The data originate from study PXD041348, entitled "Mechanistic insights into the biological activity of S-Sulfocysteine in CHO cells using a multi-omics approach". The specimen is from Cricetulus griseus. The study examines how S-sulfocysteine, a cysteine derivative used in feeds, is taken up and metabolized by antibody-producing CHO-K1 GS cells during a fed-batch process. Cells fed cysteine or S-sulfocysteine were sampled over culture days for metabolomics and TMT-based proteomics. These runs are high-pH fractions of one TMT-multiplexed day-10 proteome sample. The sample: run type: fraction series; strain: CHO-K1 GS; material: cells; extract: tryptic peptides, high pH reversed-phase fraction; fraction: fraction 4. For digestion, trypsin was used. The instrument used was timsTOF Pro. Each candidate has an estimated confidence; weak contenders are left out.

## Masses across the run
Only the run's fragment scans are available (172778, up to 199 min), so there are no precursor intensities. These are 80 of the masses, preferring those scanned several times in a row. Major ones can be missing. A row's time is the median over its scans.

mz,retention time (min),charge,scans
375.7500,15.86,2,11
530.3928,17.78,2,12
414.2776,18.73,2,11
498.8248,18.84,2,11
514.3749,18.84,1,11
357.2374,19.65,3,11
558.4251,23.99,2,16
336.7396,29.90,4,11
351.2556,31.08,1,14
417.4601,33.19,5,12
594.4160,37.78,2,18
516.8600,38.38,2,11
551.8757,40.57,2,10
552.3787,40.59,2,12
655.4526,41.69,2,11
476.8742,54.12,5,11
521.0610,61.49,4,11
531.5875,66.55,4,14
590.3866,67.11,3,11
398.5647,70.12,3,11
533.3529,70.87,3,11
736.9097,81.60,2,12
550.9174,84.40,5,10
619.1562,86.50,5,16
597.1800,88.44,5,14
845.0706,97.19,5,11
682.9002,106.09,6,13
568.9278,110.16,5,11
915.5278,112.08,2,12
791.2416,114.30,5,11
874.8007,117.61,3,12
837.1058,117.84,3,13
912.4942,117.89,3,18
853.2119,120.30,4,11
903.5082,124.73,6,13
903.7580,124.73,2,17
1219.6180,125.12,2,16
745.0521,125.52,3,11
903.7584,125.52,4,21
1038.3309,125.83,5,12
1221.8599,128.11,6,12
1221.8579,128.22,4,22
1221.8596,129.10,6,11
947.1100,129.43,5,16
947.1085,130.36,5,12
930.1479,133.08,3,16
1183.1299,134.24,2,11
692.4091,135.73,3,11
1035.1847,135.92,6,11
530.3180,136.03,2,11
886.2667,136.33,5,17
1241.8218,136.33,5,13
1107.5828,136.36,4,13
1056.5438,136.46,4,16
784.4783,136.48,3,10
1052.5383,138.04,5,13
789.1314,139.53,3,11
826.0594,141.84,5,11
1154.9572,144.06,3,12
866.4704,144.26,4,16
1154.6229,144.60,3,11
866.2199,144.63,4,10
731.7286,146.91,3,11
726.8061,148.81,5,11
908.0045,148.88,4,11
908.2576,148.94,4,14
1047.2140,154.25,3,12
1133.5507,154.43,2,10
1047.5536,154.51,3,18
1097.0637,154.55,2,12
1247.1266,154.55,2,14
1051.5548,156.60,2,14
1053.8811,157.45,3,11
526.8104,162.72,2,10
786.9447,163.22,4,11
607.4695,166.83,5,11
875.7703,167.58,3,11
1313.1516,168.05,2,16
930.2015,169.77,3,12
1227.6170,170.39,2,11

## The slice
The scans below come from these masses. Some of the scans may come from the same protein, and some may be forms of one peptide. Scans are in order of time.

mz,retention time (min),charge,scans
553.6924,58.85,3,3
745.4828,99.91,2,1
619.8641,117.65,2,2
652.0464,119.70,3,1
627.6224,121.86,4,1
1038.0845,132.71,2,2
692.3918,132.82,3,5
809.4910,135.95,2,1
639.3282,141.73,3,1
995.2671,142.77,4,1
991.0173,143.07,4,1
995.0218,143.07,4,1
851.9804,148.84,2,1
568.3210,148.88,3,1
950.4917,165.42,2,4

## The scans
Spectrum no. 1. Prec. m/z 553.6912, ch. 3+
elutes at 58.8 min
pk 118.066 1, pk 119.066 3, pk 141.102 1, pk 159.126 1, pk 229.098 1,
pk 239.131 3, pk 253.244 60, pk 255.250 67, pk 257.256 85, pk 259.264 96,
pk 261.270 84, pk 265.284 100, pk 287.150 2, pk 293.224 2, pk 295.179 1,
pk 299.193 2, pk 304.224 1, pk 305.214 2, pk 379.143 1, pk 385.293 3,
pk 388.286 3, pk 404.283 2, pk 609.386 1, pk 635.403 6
Matched peaks:
305.214 cleaved tag
404.283 b1
635.403 y3
Call: (+304.21)-VSTK(+304.21)PSK(+304.21) (0.90)
Protein: Trifunctional enzyme subunit alpha, mitochondrial (Hadha, G3GXQ3)

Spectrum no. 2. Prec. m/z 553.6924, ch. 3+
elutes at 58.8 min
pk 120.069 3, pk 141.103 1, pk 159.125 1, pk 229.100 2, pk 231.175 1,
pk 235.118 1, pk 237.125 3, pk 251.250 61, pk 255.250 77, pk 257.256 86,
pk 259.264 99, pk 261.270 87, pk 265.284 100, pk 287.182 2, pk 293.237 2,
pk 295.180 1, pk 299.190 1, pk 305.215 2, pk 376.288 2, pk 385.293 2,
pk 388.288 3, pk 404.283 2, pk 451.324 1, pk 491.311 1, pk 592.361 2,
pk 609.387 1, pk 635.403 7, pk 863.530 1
Matched peaks:
305.215 cleaved tag
376.288 a1
404.283 b1
451.324 y1
491.311 b2
592.361 b3
635.403 y3
Call: (+304.21)-VSTK(+304.21)PSK(+304.21) (0.90)
Protein: Trifunctional enzyme subunit alpha, mitochondrial (Hadha, G3GXQ3)

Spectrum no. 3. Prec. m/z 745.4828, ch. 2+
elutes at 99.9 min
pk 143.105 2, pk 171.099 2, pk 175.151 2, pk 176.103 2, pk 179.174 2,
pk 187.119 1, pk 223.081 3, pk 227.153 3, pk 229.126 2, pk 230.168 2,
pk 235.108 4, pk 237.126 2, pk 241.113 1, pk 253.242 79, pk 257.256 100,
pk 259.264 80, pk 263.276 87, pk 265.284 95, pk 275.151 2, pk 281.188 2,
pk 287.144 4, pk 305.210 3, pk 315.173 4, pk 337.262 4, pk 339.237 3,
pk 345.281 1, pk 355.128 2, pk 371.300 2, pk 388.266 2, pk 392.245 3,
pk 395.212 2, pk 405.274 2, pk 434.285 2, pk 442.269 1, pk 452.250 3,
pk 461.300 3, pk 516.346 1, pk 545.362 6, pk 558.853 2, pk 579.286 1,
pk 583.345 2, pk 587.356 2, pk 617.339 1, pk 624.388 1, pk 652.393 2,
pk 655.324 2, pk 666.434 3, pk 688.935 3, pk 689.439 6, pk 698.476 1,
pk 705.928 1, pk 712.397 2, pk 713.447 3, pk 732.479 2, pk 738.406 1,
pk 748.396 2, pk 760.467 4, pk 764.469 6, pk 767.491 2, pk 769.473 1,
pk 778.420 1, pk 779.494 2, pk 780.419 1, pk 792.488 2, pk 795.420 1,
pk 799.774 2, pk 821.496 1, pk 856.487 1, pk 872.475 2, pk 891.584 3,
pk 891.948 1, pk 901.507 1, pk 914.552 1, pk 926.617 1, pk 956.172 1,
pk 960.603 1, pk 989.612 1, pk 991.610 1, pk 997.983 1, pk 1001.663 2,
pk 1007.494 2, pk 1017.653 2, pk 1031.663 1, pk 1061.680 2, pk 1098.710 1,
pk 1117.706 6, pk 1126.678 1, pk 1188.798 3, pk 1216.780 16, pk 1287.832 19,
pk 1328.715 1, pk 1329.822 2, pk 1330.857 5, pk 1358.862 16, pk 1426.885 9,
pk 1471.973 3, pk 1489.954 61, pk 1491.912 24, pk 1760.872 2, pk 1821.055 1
Matched peaks:
392.245 b1
461.300 a2
1001.663 y7
1098.710 y8
1117.706 b5
1188.798 a6
1216.780 b6
1287.832 b7
1330.857 a8
1358.862 b8
1489.954 p
Call: (+304.21)-SPK(+304.21)PVVAAI (0.65)
Protein: Trifunctional enzyme subunit alpha, mitochondrial (Hadha, G3GXQ3), if the peptide is right

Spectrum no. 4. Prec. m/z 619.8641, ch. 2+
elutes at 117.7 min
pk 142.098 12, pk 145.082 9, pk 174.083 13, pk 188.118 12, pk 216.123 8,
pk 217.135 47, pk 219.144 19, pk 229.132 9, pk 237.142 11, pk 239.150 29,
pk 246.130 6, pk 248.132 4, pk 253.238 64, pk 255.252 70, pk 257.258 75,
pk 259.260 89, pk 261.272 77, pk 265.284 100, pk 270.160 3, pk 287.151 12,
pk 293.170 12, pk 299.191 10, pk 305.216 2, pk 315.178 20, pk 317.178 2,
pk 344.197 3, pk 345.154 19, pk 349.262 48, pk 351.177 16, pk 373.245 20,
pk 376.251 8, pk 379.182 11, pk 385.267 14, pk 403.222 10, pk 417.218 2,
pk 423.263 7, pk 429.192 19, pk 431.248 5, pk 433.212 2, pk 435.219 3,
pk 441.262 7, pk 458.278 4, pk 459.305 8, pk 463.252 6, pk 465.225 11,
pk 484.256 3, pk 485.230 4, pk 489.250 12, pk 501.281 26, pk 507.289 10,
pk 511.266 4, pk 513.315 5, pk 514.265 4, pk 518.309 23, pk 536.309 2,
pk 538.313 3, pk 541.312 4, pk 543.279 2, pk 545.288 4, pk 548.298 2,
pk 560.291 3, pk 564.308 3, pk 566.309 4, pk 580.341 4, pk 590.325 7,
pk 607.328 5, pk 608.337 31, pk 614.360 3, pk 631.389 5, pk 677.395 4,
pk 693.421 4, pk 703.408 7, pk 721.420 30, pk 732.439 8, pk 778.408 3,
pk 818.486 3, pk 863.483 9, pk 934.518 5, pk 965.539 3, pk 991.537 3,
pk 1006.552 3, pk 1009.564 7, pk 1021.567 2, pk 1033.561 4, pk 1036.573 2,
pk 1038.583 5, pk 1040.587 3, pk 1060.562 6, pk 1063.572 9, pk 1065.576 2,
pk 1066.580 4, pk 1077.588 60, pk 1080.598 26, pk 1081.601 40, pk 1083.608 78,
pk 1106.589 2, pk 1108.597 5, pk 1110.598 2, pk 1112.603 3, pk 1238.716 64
Matched peaks:
305.216 cleaved tag
376.251 b1
501.281 y4-NH3
507.289 b2
518.309 y4
580.341 a3
590.325 b3-H2O
608.337 b3
614.360 y5-NH3
631.389 y5
703.408 b4-H2O
721.420 b4
732.439 y6
818.486 b5
863.483 y7
965.539 b6
1238.716 p
Call: (+304.21)-AMTIPFVR (0.85)
Protein: Trifunctional enzyme subunit alpha, mitochondrial (Hadha, G3GXQ3)

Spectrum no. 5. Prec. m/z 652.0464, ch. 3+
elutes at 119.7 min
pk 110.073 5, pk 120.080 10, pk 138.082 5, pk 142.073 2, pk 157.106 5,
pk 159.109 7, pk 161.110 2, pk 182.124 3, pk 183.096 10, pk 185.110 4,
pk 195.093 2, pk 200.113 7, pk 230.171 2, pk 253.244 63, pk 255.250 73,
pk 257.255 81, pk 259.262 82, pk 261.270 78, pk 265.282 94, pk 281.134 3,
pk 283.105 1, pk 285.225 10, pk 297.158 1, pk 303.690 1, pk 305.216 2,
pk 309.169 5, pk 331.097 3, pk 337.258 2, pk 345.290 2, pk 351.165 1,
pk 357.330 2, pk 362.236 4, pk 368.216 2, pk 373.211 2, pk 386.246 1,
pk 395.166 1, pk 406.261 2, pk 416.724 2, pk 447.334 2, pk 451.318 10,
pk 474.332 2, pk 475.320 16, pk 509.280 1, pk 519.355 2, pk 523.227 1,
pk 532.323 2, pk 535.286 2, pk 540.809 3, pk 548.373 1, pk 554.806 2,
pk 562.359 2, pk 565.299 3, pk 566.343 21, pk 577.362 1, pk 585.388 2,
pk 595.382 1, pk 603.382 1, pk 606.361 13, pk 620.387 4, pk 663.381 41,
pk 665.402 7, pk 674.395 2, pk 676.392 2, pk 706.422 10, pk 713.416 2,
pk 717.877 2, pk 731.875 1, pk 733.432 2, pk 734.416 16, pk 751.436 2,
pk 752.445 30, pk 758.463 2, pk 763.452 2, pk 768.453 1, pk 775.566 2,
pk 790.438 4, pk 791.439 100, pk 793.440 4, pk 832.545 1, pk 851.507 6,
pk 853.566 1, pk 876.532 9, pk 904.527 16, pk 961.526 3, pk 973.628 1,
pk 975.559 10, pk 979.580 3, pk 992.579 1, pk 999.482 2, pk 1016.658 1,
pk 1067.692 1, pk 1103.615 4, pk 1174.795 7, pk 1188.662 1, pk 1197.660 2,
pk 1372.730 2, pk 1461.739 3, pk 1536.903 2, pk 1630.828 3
Matched peaks:
305.216 cleaved tag
362.236 b1
368.216 y4-NH3 2+
451.318 y1
475.320 b2
566.343 y2
606.361 b3
663.381 b4
706.422 a5
734.416 b5
752.445 y4
791.439 b6
851.507 y5
876.532 a7
904.527 b7
975.559 b8
979.580 y6
1103.615 b9
Call: (+304.21)-GLMGAGIAQVSVDK(+304.21) (0.99)
Protein: Trifunctional enzyme subunit alpha, mitochondrial (Hadha, G3GXQ3)

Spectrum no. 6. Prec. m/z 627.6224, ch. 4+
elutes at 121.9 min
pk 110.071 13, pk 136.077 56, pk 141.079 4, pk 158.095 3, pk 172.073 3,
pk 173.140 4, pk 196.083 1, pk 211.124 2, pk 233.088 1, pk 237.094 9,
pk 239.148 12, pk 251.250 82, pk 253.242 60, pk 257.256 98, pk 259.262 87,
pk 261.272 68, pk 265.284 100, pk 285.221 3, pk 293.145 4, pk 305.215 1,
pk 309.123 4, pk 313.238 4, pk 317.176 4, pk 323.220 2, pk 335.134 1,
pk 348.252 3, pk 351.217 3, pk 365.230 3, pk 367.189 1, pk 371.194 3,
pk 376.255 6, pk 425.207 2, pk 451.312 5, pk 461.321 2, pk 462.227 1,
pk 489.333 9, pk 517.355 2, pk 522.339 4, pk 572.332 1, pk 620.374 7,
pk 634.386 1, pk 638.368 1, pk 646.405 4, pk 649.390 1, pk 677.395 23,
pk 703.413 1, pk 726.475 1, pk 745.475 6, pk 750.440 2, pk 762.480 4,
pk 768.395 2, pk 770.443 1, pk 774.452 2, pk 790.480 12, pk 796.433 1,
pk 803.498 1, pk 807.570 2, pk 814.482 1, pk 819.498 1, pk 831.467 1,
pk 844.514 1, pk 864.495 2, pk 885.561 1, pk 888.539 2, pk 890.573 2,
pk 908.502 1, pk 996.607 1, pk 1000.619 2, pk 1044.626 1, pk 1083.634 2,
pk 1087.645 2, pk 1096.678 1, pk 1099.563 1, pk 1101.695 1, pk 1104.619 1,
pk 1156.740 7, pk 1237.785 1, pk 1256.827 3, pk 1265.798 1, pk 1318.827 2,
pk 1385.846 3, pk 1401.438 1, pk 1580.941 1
Matched peaks:
136.077 Imm-Y
305.215 cleaved tag
348.252 a1
376.255 b1
451.312 y1
489.333 b2
522.339 y3 2+
620.374 b3
677.395 b4
762.480 a5
790.480 b5
1156.740 y4
Call: (+304.21)-ALMGLYNGQVLC(+57.02)K(+304.21)K(+304.21) (0.99)
Protein: Trifunctional enzyme subunit alpha, mitochondrial (Hadha, G3GXQ3)

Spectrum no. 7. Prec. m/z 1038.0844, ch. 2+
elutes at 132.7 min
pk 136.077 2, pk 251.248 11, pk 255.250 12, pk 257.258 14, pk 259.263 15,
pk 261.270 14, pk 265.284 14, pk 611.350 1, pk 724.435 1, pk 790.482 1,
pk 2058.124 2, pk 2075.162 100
Matched peaks:
136.077 Imm-Y
611.350 y2
724.435 y3
790.482 b5
2075.162 p
Call: (+304.21)-ALMGLYNGQVLC(+57.02)K(+304.21) (0.90)
Protein: Trifunctional enzyme subunit alpha, mitochondrial (Hadha, G3GXQ3)

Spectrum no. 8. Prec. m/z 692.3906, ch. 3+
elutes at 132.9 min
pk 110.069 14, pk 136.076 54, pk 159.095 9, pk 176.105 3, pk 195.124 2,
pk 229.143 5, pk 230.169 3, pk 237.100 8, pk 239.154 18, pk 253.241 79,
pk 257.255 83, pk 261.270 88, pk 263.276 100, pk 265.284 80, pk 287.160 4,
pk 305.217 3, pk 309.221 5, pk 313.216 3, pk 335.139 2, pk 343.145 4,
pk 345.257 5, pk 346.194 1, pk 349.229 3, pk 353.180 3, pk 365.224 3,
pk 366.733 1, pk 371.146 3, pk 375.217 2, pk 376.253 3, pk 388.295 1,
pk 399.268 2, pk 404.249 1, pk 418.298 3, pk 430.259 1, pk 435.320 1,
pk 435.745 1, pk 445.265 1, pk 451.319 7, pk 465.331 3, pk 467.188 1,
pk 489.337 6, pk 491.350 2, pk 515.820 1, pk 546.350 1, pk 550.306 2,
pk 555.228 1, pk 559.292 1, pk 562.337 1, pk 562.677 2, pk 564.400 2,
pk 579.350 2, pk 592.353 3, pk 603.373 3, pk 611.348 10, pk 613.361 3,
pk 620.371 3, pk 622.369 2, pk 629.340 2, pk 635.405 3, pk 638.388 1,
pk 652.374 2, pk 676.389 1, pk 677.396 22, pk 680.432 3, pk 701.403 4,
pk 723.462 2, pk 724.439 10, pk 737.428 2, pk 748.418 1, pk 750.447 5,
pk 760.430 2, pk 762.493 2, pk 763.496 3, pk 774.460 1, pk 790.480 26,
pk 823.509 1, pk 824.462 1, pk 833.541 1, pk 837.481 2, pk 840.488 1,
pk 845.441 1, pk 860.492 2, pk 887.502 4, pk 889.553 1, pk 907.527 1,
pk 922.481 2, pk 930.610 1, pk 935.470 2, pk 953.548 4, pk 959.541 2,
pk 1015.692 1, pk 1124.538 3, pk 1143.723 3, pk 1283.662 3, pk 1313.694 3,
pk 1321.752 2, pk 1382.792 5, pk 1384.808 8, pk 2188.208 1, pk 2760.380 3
Same neutral mass as scan 7, at another charge and at about the same time. Recurring here: that scan's b5, y2 and y3.
Matched peaks:
136.076 Imm-Y
305.217 cleaved tag
376.253 b1
451.319 y1
489.337 b2
611.348 y2
620.371 b3
677.396 b4
724.439 y3
790.480 b5
823.509 y4
953.548 b6
Call: (+304.21)-ALMGLYNGQVLC(+57.02)K(+304.21) (0.99)
Protein: Trifunctional enzyme subunit alpha, mitochondrial (Hadha, G3GXQ3)

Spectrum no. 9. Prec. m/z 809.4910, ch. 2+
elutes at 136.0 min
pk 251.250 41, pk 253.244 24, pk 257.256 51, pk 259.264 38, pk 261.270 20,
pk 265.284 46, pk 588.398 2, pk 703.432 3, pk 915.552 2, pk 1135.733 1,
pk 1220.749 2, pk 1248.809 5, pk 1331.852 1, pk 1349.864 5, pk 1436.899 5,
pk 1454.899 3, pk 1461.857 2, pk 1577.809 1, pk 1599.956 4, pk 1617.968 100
Matched peaks:
588.398 b3
703.432 b4
915.552 y5
1135.733 b5
1248.809 b6
1331.852 b7-H2O
1349.864 b7
1436.899 b8
1617.968 p
Call: (+304.21)-GLIDK(+304.21)LTSY (0.90)
Protein: Trifunctional enzyme subunit alpha, mitochondrial (Hadha, G3GXQ3)

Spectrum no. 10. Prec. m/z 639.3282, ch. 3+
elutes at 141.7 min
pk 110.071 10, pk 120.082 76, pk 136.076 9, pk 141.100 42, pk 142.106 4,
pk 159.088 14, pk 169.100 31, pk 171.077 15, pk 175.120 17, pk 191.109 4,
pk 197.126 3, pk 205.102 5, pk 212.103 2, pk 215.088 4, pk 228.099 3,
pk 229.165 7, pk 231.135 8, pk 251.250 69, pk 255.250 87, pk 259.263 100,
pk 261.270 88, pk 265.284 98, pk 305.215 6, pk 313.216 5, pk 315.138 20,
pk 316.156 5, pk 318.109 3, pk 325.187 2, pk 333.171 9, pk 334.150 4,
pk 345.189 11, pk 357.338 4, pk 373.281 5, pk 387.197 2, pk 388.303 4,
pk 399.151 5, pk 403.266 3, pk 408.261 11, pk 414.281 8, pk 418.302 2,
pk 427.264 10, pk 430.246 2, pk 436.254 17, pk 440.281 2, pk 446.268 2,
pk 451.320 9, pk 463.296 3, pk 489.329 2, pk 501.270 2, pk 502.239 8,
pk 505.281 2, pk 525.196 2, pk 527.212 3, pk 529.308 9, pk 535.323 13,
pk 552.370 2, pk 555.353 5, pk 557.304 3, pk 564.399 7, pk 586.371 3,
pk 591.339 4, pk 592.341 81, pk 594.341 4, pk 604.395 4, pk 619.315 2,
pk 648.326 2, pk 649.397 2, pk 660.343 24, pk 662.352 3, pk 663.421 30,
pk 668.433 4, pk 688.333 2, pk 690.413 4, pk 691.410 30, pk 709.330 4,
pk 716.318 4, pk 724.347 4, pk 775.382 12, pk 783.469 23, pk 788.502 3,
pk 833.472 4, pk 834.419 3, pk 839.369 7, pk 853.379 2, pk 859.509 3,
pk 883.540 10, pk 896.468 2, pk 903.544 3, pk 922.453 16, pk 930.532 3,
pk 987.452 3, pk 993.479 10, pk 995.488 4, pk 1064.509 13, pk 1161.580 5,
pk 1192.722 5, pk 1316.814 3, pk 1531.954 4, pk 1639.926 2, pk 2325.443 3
Matched peaks:
120.082 Imm-F
175.120 y1
305.215 cleaved tag
316.156 y3-NH3
325.187 int. GVPA
408.261 a1
436.254 b1
446.268 y4
535.323 b2
592.341 b3
660.343 y6-CH4SO
663.421 a4
691.410 b4
724.347 y6
839.369 y7
859.509 b6
930.532 b7
993.479 y9-CH4SO
1064.509 y10-CH4SO
Call: (+304.21)-MVGVPAAFDM(+15.99)MLTGR (0.50) or (+304.21)-MVGVPAAFDMM(+15.99)LTGR (0.50)
Protein: Trifunctional enzyme subunit alpha, mitochondrial (Hadha, G3GXQ3)

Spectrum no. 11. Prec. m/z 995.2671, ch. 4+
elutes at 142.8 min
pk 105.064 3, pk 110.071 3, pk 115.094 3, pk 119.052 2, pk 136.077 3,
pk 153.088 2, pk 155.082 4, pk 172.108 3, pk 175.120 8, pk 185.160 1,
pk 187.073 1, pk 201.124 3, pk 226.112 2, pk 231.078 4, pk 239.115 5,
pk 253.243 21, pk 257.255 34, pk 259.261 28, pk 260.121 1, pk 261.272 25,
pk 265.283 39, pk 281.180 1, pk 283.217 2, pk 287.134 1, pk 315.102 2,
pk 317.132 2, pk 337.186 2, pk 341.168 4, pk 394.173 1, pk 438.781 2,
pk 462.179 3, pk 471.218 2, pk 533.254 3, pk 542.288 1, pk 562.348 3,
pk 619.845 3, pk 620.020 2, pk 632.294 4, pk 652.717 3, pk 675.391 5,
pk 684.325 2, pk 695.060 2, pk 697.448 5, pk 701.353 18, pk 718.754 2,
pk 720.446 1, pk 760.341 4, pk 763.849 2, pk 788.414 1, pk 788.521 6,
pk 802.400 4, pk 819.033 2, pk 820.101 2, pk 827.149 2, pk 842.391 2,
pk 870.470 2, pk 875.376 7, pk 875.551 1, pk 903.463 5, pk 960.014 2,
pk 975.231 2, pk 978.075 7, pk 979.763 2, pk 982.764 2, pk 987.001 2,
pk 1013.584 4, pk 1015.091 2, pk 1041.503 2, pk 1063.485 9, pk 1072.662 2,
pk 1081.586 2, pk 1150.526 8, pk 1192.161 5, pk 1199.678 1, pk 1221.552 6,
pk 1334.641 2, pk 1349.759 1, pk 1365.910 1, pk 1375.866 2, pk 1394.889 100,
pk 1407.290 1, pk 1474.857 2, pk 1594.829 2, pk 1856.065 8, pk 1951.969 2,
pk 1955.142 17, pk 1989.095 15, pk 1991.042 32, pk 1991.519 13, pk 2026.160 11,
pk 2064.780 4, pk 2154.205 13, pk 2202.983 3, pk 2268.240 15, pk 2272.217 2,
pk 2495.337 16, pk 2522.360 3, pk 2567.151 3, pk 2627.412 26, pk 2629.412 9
Matched peaks:
175.120 y1
462.179 int. PGC(+57.02)F
562.348 b3
684.325 y6-NH3
701.353 y6
788.521 b5
802.400 y7
875.551 b6
903.463 y8
978.075 b13 2+
1013.584 b14 2+
1063.485 y9
1150.526 y10
1221.552 y11
1334.641 y12
1394.889 b8
1856.065 b12
1955.142 b13
2026.160 b14
2154.205 b16
Call: (+304.21)-SAVLISSK(+304.21)PGC(+57.02)FVAGADINM(+15.99)LASC(+57.02)TTPQEATR as its M+1 isotope (0.95) or (+304.21)-SAVLISSK(+304.21)PGC(+57.02)FVAGADIN(+0.98)M(+15.99)LASC(+57.02)TTPQEATR (0.05)
Protein: Trifunctional enzyme subunit alpha, mitochondrial (Hadha, G3GXQ3)

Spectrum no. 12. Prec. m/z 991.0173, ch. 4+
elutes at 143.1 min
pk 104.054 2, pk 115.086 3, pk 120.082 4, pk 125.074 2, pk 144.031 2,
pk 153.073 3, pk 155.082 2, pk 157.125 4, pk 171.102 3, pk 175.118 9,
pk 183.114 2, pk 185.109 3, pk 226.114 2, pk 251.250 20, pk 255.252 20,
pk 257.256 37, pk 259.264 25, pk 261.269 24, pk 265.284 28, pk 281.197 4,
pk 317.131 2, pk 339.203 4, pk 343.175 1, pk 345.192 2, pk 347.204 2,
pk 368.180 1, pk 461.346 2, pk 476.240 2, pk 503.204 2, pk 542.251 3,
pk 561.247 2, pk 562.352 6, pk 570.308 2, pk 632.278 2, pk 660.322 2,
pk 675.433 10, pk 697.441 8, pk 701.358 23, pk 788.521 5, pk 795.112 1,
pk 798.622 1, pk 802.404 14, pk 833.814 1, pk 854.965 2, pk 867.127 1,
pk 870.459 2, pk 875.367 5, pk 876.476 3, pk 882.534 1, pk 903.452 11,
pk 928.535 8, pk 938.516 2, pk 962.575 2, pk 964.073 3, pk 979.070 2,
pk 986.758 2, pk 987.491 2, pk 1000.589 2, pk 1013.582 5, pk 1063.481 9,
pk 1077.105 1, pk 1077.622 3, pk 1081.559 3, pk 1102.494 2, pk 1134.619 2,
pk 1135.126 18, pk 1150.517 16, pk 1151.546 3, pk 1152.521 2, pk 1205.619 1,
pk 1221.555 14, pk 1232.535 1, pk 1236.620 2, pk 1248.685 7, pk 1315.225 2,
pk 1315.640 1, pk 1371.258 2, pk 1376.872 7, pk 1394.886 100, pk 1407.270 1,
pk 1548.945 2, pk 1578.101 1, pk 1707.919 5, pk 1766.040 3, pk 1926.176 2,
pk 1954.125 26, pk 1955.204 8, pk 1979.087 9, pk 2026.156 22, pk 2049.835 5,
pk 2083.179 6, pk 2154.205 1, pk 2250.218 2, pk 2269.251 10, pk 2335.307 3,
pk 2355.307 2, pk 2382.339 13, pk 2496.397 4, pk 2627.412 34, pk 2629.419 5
Matched peaks:
104.054 Imm-M
120.082 Imm-F
155.082 int. PG
175.118 y1
347.204 y3
476.240 y4
561.247 int. PGC(+57.02)FV
562.352 b3
675.433 b4
701.358 y6
788.521 b5
802.404 y7
903.452 y8
928.535 b12 2+
962.575 b7
986.758 p-NH3 4+
1013.582 b14 2+
1063.481 y9
1077.622 b16 2+
1135.126 b17 2+
1150.517 y10
1221.555 y11
1248.685 b19 2+
1376.872 b8-H2O
1394.886 b8
1548.945 b10
2026.156 b14
2083.179 b15
2154.205 b16
2269.251 b17
2382.339 b18
2496.397 b19
2627.412 b20
Call: (+304.21)-SAVLISSK(+304.21)PGC(+57.02)FVAGADINMLASC(+57.02)TTPQEATR (0.99)
Protein: Trifunctional enzyme subunit alpha, mitochondrial (Hadha, G3GXQ3)

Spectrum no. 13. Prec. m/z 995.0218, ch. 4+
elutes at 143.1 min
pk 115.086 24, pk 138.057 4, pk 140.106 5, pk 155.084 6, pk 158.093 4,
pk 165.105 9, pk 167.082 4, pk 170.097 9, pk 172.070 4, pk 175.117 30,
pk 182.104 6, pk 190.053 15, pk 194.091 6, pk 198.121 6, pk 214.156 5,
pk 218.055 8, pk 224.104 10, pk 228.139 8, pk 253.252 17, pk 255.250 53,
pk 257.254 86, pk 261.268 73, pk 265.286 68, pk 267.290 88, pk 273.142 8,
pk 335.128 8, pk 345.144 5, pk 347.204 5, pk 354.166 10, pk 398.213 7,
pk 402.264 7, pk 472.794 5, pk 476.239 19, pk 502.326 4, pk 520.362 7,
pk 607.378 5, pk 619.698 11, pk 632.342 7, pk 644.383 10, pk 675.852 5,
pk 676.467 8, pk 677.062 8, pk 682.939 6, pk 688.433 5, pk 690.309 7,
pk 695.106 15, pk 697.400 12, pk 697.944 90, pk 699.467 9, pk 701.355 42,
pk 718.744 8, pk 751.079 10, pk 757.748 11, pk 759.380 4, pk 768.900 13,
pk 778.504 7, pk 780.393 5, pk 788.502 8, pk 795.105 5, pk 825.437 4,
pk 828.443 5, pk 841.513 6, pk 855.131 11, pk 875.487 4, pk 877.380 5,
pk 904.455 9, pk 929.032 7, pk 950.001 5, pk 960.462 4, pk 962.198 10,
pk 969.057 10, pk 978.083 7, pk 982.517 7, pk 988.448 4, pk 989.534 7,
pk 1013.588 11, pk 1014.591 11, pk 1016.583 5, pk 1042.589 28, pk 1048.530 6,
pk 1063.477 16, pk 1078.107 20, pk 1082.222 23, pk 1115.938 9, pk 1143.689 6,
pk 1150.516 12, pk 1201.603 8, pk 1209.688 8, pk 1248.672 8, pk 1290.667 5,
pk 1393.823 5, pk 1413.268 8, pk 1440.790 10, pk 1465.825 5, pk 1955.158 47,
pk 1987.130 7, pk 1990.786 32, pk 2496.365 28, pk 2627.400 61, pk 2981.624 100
Against scan 12, this peptide measures about 16.02 Da heavier. Shared peaks include that scan's b19, b19 2+, y1, y3, y4, y6, y9 and y10.
Matched peaks:
158.093 y1-NH3
175.117 y1
347.204 y3
476.239 y4
697.944 b8 2+
701.355 y6
969.057 b13-H2O 2+
978.083 b13 2+
1013.588 b14 2+
1063.477 y9
1150.516 y10
1248.672 b19 2+
1955.158 b13
2496.365 b19
Call: (+304.21)-SAVLISSK(+304.21)PGC(+57.02)FVAGADINM(+15.99)LASC(+57.02)TTPQEATR (0.90)
Protein: Trifunctional enzyme subunit alpha, mitochondrial (Hadha, G3GXQ3)

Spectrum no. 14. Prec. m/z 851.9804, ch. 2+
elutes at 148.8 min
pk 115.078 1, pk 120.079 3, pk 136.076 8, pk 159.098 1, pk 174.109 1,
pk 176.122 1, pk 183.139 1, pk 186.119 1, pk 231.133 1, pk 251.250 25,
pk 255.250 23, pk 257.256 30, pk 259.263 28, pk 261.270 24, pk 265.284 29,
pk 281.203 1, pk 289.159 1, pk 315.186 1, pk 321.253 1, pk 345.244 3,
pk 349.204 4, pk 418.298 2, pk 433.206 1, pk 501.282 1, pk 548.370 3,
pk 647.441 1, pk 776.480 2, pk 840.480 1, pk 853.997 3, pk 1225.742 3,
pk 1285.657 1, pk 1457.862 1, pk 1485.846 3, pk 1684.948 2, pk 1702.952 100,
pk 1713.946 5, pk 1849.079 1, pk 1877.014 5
Matched peaks:
120.079 Imm-F
136.076 Imm-Y
418.298 b1
501.282 y4-NH3
840.480 b5
1285.657 y11
1702.952 p
Call: (+304.21)-LTSYAMTIPFVR (0.60)
Protein: Trifunctional enzyme subunit alpha, mitochondrial (Hadha, G3GXQ3), if the peptide is right

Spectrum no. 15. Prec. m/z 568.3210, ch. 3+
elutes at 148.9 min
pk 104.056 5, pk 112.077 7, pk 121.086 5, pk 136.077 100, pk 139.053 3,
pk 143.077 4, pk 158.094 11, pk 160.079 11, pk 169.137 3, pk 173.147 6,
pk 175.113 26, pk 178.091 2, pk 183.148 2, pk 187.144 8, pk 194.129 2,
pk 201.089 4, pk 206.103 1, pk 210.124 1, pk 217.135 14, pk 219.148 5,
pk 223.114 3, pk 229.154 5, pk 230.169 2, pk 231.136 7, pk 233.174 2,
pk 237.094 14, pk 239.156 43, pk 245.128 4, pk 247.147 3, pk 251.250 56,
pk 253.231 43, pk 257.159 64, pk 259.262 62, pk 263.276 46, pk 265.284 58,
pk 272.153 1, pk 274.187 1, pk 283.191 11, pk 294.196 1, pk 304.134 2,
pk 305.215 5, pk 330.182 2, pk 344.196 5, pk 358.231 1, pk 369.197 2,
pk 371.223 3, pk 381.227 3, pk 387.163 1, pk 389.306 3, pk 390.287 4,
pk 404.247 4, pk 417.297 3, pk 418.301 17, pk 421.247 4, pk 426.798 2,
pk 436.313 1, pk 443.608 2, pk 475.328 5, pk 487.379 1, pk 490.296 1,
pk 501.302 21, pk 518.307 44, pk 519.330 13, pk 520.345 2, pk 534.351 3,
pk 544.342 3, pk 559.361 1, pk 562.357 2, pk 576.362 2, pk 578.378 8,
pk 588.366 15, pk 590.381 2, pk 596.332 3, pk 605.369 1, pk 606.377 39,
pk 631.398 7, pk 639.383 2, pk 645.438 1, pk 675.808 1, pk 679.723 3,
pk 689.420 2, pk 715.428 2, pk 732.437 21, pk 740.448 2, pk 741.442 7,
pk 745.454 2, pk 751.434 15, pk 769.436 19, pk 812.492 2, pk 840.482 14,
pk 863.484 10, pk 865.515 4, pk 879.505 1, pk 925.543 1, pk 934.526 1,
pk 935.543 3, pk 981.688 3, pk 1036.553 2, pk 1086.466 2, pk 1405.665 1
Against scan 4, this peptide measures about 464.23 Da heavier. Shared peaks include scan 4's y4, y5, y6 and y7. Moved by the same mass: scan 4's b1 to 840.482 (b5 here).
Matched peaks:
136.077 Imm-Y
158.094 y1-NH3
257.159 y2-NH3
274.187 y2
304.134 int. AMT
305.215 cleaved tag
344.196 int. PFV
418.301 b1
518.307 y4
578.378 a3
588.366 b3-H2O
606.377 b3
631.398 y5
715.428 y6-NH3
732.437 y6
751.434 b4-H2O
769.436 b4
840.482 b5
863.484 y7
934.526 y8
Call: (+304.21)-LTSYAMTIPFVR (0.99)
Protein: Trifunctional enzyme subunit alpha, mitochondrial (Hadha, G3GXQ3)

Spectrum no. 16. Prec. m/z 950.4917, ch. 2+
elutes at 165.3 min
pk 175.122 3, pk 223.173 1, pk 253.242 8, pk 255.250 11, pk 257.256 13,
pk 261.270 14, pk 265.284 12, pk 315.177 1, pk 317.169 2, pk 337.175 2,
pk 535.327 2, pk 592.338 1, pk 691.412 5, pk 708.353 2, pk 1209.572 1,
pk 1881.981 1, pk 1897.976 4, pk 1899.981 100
Matched peaks:
175.122 y1
315.177 y3-H2O
535.327 b2
592.338 b3
691.412 b4
708.353 y6
1209.572 y11
1899.981 p
Call: (+304.21)-MVGVPAAFDMMLTGR (0.90)
Protein: Trifunctional enzyme subunit alpha, mitochondrial (Hadha, G3GXQ3)

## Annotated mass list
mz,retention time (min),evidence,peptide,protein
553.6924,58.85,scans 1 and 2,(+304.21)-VSTK(+304.21)PSK(+304.21),Hadha
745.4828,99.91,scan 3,(+304.21)-SPK(+304.21)PVVAAI (uncertain),"Hadha, if the peptide is right"
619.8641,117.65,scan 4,(+304.21)-AMTIPFVR,Hadha
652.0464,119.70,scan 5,(+304.21)-GLMGAGIAQVSVDK(+304.21),Hadha
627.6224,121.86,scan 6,(+304.21)-ALMGLYNGQVLC(+57.02)K(+304.21)K(+304.21),Hadha
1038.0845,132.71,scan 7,(+304.21)-ALMGLYNGQVLC(+57.02)K(+304.21),Hadha
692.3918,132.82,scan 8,(+304.21)-ALMGLYNGQVLC(+57.02)K(+304.21),Hadha
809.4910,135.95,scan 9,(+304.21)-GLIDK(+304.21)LTSY,Hadha
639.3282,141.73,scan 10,(+304.21)-MVGVPAAFDM(+15.99)MLTGR (site uncertain),Hadha
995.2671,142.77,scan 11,(+304.21)-SAVLISSK(+304.21)PGC(+57.02)FVAGADINM(+15.99)LASC(+57.02)TTPQEATR as its M+1 isotope,Hadha
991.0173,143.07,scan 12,(+304.21)-SAVLISSK(+304.21)PGC(+57.02)FVAGADINMLASC(+57.02)TTPQEATR,Hadha
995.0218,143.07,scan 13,(+304.21)-SAVLISSK(+304.21)PGC(+57.02)FVAGADINM(+15.99)LASC(+57.02)TTPQEATR,Hadha
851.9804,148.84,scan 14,(+304.21)-LTSYAMTIPFVR (uncertain),"Hadha, if the peptide is right"
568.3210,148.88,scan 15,(+304.21)-LTSYAMTIPFVR,Hadha
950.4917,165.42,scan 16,(+304.21)-MVGVPAAFDMMLTGR,Hadha

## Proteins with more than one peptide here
- Scans 1, 2, 4, 5, 6, 7, 8, 9, 10, 11, 12, 13, 15 and 16: 9 peptides of Trifunctional enzyme subunit alpha, mitochondrial (Hadha, G3GXQ3). These scans cover residues 87-118, 191-205, 256-279, 338-351 and 370-383 of its 763 residues. Scans 3 and 14 may belong here too.